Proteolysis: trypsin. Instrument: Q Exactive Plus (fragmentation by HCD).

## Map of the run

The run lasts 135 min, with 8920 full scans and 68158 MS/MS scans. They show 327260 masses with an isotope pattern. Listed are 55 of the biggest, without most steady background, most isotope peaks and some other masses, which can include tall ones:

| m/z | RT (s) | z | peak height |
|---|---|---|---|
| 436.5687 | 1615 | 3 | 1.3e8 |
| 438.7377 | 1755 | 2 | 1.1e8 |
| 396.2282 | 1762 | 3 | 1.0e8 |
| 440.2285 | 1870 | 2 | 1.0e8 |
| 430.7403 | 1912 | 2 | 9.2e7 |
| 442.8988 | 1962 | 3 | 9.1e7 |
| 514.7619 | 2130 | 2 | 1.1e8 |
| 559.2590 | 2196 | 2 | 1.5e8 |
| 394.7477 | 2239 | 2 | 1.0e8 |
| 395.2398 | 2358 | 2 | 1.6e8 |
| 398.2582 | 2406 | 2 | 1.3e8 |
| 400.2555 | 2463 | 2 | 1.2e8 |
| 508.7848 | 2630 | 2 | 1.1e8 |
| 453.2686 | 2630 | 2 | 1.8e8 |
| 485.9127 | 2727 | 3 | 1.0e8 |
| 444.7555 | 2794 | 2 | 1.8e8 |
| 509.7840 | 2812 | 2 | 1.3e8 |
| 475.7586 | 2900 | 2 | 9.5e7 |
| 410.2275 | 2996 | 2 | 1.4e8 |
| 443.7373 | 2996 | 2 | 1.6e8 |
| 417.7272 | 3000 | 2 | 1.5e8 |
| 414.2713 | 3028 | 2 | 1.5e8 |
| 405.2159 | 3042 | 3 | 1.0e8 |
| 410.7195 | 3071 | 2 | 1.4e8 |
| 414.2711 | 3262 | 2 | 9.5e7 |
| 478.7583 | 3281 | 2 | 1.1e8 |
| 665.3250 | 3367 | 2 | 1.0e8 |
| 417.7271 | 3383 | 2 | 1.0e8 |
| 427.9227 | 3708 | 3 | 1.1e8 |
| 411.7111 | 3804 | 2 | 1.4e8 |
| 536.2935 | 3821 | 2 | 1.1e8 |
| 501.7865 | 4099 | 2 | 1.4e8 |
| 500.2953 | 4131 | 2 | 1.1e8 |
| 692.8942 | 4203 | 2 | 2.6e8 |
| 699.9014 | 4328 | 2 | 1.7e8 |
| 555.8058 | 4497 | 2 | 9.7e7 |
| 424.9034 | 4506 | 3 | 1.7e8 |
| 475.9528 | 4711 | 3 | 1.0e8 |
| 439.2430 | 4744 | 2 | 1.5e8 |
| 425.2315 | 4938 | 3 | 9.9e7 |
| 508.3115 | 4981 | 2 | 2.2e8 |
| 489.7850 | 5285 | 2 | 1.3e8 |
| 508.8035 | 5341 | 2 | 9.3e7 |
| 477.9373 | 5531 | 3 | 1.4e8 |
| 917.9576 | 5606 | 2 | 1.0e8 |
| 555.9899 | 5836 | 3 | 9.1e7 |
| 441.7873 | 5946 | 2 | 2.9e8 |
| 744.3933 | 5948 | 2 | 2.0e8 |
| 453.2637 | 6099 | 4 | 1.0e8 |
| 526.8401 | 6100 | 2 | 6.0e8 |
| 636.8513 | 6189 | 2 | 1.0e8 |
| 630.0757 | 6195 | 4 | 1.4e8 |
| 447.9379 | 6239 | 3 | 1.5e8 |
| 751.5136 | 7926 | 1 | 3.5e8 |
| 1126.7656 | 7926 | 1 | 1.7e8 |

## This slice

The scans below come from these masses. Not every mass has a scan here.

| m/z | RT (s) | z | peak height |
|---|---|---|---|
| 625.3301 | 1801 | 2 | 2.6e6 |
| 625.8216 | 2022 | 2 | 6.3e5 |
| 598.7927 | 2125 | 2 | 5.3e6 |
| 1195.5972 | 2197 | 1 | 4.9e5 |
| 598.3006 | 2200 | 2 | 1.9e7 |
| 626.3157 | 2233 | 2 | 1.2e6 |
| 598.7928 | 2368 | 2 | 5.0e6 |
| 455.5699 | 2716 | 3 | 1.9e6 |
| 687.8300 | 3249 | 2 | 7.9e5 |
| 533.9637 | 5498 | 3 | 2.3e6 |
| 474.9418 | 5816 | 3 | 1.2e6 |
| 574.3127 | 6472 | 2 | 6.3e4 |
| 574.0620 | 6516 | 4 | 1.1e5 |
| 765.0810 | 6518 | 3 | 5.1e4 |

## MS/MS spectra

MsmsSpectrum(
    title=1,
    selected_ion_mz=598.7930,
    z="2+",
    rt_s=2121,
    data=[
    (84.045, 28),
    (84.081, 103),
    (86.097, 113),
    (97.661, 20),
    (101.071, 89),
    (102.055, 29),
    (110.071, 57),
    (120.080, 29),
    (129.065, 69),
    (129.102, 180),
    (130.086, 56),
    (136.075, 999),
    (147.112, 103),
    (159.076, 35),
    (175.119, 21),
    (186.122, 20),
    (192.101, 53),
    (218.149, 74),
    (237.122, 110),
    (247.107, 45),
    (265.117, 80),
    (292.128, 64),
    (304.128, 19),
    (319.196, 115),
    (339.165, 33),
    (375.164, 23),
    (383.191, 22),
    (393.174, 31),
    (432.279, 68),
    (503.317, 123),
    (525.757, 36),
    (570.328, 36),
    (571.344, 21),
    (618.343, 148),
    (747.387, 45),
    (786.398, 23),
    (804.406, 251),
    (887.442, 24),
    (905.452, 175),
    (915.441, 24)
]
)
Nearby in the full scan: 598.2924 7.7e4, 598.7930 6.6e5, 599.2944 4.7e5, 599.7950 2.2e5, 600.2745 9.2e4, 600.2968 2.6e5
Proposed peptide: GAYTGEN(deam)ALTAK
Reliability: 99%
Ions assigned:
ion	m/z
immonium E-H2O	84.045
immonium K-NH3	84.081
immonium L/I	86.097
a2	101.071
immonium E	102.055
b2	129.065
y1-H2O	129.102
y1-NH3	130.086
immonium Y	136.075
y1	147.112
internal TG	159.076
y2	218.149
internal YT-CO	237.122
internal YT-H2O	247.107
internal YT	265.117
b3	292.128
y3	319.196
b4-H2O	375.164
b4	393.174
y4	432.279
y5	503.317
y10-H2O^2+	525.757
y6	618.343
y7	747.387
y8-H2O	786.398
y8	804.406
y9-H2O	887.442
y9	905.452

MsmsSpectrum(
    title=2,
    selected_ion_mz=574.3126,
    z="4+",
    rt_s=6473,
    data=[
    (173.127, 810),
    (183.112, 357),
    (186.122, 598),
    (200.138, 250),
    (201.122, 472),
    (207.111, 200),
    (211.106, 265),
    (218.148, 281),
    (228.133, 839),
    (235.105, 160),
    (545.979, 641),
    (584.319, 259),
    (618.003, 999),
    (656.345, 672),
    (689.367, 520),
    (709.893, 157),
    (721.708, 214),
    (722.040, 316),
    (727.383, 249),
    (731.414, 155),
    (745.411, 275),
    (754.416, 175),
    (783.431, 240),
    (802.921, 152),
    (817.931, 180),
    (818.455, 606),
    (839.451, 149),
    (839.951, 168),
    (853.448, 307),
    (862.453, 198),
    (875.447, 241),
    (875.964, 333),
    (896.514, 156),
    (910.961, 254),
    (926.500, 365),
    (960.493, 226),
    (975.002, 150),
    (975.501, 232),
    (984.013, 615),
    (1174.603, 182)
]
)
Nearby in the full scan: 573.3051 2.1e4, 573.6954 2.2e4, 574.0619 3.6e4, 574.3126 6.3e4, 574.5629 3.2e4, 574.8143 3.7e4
Proposed peptide: INVDTDGRLAFTAGIREVFAK selected as M+1
Reliability: 90%
Ions assigned:
ion	m/z
y3^2+	183.112
a2	200.138
y2-NH3	201.122
b2-NH3	211.106
y2	218.148
b2	228.133
y15^3+	545.979
y16^3+	584.319
y17^3+	618.003
y18^3+	656.345
y19^3+	689.367
y20^3+	727.383
y6-H2O	731.414
y17^2+	926.500
y18-H2O^2+	975.002
y18-NH3^2+	975.501
y18^2+	984.013

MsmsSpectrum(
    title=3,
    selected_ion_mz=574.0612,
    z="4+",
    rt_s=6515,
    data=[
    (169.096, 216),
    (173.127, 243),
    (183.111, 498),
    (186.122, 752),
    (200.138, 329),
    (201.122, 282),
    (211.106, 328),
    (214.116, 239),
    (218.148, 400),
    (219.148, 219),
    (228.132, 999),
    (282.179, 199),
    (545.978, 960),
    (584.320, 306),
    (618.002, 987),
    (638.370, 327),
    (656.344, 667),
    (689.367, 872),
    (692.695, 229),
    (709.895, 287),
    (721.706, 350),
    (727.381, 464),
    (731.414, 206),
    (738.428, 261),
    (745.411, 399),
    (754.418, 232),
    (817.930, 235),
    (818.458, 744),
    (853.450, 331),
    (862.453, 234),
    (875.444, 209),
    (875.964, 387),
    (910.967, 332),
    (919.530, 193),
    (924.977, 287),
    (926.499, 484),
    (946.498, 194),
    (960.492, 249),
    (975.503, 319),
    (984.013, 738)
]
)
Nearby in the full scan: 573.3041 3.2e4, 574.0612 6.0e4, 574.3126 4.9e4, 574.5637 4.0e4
Proposed peptide: INVDTDGRLAFTAGIREVFAK
Reliability: 90%
Ions assigned:
ion	m/z
y3^2+	183.111
internal NV-CO	186.122
a2	200.138
y2-NH3	201.122
b2-NH3	211.106
internal NV	214.116
y2	218.148
b2	228.132
y15^3+	545.978
y16^3+	584.320
y17^3+	618.002
y18^3+	656.344
y19^3+	689.367
b19^3+	692.695
y20^3+	727.381
y6-H2O	731.414
y15^2+	818.458
y8	919.530
y17^2+	926.499
y18-NH3^2+	975.503
y18^2+	984.013

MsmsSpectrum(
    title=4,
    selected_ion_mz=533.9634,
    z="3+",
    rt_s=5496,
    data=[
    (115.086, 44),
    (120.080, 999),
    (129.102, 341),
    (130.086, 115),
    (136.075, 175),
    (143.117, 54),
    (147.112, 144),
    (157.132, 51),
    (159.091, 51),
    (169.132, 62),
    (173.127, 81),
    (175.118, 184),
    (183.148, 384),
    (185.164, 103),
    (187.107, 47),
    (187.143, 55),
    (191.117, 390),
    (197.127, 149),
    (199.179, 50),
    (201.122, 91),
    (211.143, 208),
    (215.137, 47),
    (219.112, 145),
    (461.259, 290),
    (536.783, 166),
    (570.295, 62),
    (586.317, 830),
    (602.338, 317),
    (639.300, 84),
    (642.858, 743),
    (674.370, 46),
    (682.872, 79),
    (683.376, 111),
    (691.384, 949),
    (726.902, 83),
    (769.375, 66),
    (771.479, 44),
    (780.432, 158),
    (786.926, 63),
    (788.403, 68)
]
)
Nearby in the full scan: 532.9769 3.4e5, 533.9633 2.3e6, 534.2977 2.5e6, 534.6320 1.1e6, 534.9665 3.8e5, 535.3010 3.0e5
Proposed peptide: FAPLVQRADWLQR
Reliability: 99%
Ions assigned:
ion	m/z
immonium F	120.080
immonium W	159.091
y1	175.118
internal PL-CO	183.148
a2	191.117
internal PL	211.143
b2	219.112
y11^3+	461.259
y8^2+	536.783
y9^2+	586.317
y4	602.338
y10^2+	642.858
y11-NH3^2+	682.872
y11-NH3^2+ isotope	683.376
y11^2+	691.384
y12^2+	726.902
y6	788.403

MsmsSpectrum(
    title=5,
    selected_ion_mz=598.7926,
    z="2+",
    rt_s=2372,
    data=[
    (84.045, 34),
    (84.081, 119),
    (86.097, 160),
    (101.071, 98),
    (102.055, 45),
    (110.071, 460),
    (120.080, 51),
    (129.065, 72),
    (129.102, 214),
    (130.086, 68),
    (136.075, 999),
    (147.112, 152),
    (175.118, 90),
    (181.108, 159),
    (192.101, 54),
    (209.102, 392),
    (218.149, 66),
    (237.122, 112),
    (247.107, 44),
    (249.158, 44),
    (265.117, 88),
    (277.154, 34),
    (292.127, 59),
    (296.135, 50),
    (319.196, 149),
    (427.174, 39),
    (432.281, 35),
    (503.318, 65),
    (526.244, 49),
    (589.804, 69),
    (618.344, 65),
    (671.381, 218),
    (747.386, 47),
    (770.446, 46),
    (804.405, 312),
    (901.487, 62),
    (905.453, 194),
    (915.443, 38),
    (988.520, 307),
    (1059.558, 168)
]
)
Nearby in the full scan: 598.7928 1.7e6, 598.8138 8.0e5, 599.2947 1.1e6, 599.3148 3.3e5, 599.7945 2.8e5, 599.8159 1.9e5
The same precursor as scan 1, but 4 min later. Shared peaks include scan 1's y2, y3, y4, y5, y6, y7, y8 and y9.
Proposed peptide: GAYTGEN(deam)ALTAK
Reliability: 99%
Ions assigned:
ion	m/z
immonium E-H2O	84.045
immonium K-NH3	84.081
immonium L/I	86.097
a2	101.071
immonium E	102.055
b2	129.065
y1-H2O	129.102
y1-NH3	130.086
immonium Y	136.075
y1	147.112
y2	218.149
internal YT-CO	237.122
internal YT-H2O	247.107
internal YT	265.117
b3	292.127
y3	319.196
y4	432.281
y5	503.318
y10-NH3^2+	526.244
y6	618.344
y7	747.386
y8	804.405
y9	905.453

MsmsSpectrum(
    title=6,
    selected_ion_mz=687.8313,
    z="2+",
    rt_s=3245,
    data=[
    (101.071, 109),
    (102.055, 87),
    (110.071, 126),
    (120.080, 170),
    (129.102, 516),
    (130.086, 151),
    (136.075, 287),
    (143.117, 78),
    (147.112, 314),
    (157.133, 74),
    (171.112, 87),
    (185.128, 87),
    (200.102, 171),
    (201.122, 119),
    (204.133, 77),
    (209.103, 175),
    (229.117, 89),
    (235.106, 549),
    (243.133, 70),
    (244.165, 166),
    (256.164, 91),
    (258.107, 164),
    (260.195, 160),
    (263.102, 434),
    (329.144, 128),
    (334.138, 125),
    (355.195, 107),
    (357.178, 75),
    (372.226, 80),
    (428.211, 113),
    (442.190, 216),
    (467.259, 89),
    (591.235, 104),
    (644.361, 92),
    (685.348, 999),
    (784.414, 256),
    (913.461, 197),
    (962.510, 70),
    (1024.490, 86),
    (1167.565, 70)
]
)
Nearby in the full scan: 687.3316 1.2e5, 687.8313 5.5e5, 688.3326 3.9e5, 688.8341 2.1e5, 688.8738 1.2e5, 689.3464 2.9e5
Proposed peptide: DFAQEVPTDQPK
Reliability: 99%
Ions assigned:
ion	m/z
immonium Q	101.071
immonium E	102.055
immonium F	120.080
y1-H2O	129.102
y1-NH3	130.086
y1	147.112
internal AQ	200.102
internal EV-CO	201.122
internal EV	229.117
a2	235.106
y2	244.165
internal QE	258.107
b2	263.102
internal AQE	329.144
b3	334.138
y3-NH3	355.195
internal QEV	357.178
y3	372.226
internal AQEV	428.211
internal PTDQ	442.190
b5	591.235
y6	685.348
y7	784.414
y8	913.461
y9-NH3	1024.490

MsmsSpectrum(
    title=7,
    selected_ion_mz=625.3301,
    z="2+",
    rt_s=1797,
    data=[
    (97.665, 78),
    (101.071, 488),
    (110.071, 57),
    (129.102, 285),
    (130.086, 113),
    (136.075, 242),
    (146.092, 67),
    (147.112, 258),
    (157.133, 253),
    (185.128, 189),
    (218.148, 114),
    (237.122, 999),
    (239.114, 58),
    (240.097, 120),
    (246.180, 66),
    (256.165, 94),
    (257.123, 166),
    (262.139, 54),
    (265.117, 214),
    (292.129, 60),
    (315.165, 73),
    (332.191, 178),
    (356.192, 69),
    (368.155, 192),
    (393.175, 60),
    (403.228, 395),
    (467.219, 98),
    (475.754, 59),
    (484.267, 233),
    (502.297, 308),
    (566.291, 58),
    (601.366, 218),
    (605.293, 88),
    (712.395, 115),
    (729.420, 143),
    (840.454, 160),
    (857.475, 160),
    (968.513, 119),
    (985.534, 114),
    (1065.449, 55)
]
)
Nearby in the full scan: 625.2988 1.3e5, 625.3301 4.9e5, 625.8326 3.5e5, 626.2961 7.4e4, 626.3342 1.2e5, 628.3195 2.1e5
Proposed peptide: TYQQQVVANAK
Reliability: 99%
Ions assigned:
ion	m/z
immonium Q	101.071
y1-H2O	129.102
y1-NH3	130.086
immonium Y	136.075
y1	147.112
y2	218.148
a2	237.122
internal QQ	257.123
b2	265.117
internal YQ	292.129
y3-NH3	315.165
y3	332.191
internal QQV	356.192
b3	393.175
y4	403.228
y5	502.297
y10-NH3^2+	566.291
y6	601.366
y7-NH3	712.395
y7	729.420
y8-NH3	840.454
y8	857.475
y9-NH3	968.513
y9	985.534

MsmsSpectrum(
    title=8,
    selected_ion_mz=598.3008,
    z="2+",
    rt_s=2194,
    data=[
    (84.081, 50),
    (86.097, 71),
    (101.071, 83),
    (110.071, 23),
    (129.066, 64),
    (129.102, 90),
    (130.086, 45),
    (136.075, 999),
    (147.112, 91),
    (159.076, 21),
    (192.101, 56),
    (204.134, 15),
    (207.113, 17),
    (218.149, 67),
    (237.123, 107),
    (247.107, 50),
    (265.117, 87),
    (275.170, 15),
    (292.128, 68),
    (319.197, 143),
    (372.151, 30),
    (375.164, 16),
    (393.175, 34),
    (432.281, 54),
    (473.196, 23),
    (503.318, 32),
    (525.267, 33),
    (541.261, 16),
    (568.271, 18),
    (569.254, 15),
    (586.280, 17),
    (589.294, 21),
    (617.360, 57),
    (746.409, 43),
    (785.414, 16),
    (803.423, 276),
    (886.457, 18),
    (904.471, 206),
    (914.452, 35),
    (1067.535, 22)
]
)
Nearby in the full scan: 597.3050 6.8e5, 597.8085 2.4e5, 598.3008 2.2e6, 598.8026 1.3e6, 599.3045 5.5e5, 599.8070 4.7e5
Compared with scan 5, the neutral mass is about 0.98 Da lighter. The peaks in common include scan 5's b2, b3, y1, y2, y3, y4 and y5. Shifted by that mass: scan 5's y6 to 617.360, y7 to 746.409, y8 to 803.423, y9 to 904.471.
Proposed peptide: GAYTGENALTAK
Reliability: 99%
Ions assigned:
ion	m/z
immonium K-NH3	84.081
immonium L/I	86.097
a2	101.071
b2	129.066
y1-H2O	129.102
y1-NH3	130.086
immonium Y	136.075
y1	147.112
internal TG	159.076
y2	218.149
internal YT-CO	237.123
internal YT-H2O	247.107
internal YT	265.117
b3	292.128
y3	319.197
internal GENA	372.151
b4-H2O	375.164
b4	393.175
y4	432.281
y5	503.318
y10-H2O^2+	525.267
precursor-H2O^2+	589.294
y6	617.360
y7	746.409
y8-H2O	785.414
y8	803.423
y9-H2O	886.457
y9	904.471
y10	1067.535

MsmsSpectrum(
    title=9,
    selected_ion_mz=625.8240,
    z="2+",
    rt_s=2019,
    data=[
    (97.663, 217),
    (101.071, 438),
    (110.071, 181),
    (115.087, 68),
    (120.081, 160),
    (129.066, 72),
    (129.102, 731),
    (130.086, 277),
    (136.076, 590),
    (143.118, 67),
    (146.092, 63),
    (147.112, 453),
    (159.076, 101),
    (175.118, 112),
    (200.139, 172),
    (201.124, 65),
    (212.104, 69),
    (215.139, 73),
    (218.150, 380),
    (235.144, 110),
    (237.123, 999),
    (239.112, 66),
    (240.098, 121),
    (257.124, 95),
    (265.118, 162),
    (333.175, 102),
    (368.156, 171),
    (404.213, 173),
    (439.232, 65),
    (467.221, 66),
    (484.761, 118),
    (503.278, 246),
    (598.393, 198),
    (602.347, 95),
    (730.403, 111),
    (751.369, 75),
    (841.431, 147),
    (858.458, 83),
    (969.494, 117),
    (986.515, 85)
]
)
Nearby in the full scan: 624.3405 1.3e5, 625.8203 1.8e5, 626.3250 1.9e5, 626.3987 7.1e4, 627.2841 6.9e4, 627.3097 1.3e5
Relative to scan 7, the neutral mass is about 0.99 Da heavier. Recurring here: scan 7's b2, y1 and y2. Moved by the same mass: that scan's y3 to 333.175, y4 to 404.213, y5 to 503.278, y6 to 602.347, y7 to 730.403.
Proposed peptide: TYQQQVVAN(deam)AK
Reliability: 99%
Ions assigned:
ion	m/z
immonium Q	101.071
y1-H2O	129.102
y1-NH3	130.086
immonium Y	136.076
y1	147.112
y2-H2O	200.139
y2-NH3	201.124
y2	218.150
a2	237.123
internal QQ	257.124
b2	265.118
y3	333.175
y4	404.213
y5	503.278
y6	602.347
y7	730.403
y8-NH3	841.431
y8	858.458
y9-NH3	969.494
y9	986.515

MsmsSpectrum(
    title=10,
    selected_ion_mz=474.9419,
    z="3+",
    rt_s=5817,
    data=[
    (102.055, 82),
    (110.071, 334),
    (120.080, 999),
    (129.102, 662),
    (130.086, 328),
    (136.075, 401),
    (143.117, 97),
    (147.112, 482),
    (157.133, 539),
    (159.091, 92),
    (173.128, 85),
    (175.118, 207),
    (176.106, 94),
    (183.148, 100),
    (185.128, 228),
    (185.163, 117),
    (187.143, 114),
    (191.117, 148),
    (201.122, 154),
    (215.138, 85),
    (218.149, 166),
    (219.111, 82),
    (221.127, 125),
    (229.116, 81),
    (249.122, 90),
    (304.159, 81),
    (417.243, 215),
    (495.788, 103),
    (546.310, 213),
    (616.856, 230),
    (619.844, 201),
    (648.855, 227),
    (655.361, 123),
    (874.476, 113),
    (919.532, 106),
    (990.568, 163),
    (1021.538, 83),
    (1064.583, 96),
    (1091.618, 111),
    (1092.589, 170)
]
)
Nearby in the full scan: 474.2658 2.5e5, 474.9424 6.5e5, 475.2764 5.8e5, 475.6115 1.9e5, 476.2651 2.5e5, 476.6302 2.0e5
Proposed peptide: LAFTAGIREVFAK
Reliability: 99%
Ions assigned:
ion	m/z
immonium E	102.055
immonium F	120.080
y1-H2O	129.102
y1-NH3	130.086
y1	147.112
a2	157.133
b2	185.128
internal AF-CO	191.117
y2-NH3	201.122
y2	218.149
internal AF	219.111
internal FT-CO	221.127
internal EV	229.116
internal FT	249.122
y9^2+	495.788
y10^2+	546.310
y11^2+	619.844
y12^2+	655.361
y8	919.532
y9	990.568
y10	1091.618

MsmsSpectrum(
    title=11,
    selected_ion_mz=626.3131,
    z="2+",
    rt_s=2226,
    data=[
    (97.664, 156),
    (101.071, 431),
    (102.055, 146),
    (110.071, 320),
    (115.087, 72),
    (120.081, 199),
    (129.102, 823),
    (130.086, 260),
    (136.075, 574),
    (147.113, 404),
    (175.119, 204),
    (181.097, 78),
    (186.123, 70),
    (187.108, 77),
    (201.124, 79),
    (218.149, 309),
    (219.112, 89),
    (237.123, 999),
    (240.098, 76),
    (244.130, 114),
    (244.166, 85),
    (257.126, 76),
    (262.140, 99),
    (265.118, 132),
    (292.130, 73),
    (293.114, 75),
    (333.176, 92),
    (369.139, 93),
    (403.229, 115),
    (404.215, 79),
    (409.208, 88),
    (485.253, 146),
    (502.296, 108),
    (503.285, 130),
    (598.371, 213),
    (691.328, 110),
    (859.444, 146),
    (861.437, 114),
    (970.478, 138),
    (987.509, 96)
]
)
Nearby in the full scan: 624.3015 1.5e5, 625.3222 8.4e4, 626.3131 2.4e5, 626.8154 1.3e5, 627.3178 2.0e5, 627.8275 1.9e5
Against scan 9, this peptide measures about 0.98 Da heavier. Shared peaks include that scan's b2, y1, y2, y3, y4 and y5. Shifted by that mass: scan 9's y8 to 859.444, y9 to 987.509.
Proposed peptide: TYQQ(deam)QVVAN(deam)AK
Reliability: 60%
Runners-up: TYQQQ(deam)VVAN(deam)AK (35%)
Too few site-determining ions to place the modification firmly.
Ions assigned under the best match:
ion	m/z
immonium Q	101.071
y1-H2O	129.102
y1-NH3	130.086
immonium Y	136.075
y1	147.113
y2-NH3	201.124
y2	218.149
a2	237.123
b2	265.118
internal YQ	292.130
y3	333.176
y4	404.215
y5	503.285
y8	859.444
y9-NH3	970.478
y9	987.509

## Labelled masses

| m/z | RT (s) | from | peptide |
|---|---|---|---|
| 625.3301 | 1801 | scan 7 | TYQQQVVANAK |
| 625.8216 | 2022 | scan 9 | TYQQQVVAN(deam)AK |
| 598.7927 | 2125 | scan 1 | GAYTGEN(deam)ALTAK |
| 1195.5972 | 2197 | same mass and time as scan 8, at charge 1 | GAYTGENALTAK |
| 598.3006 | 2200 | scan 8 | GAYTGENALTAK |
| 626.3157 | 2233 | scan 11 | TYQQ(deam)QVVAN(deam)AK (site uncertain) |
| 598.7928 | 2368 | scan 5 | GAYTGEN(deam)ALTAK |
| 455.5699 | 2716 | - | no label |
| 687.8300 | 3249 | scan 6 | DFAQEVPTDQPK |
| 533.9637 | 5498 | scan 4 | FAPLVQRADWLQR |
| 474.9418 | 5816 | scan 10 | LAFTAGIREVFAK |
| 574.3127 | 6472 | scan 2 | INVDTDGRLAFTAGIREVFAK selected as M+1 |
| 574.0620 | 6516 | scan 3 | INVDTDGRLAFTAGIREVFAK |
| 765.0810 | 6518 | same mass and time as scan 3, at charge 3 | INVDTDGRLAFTAGIREVFAK |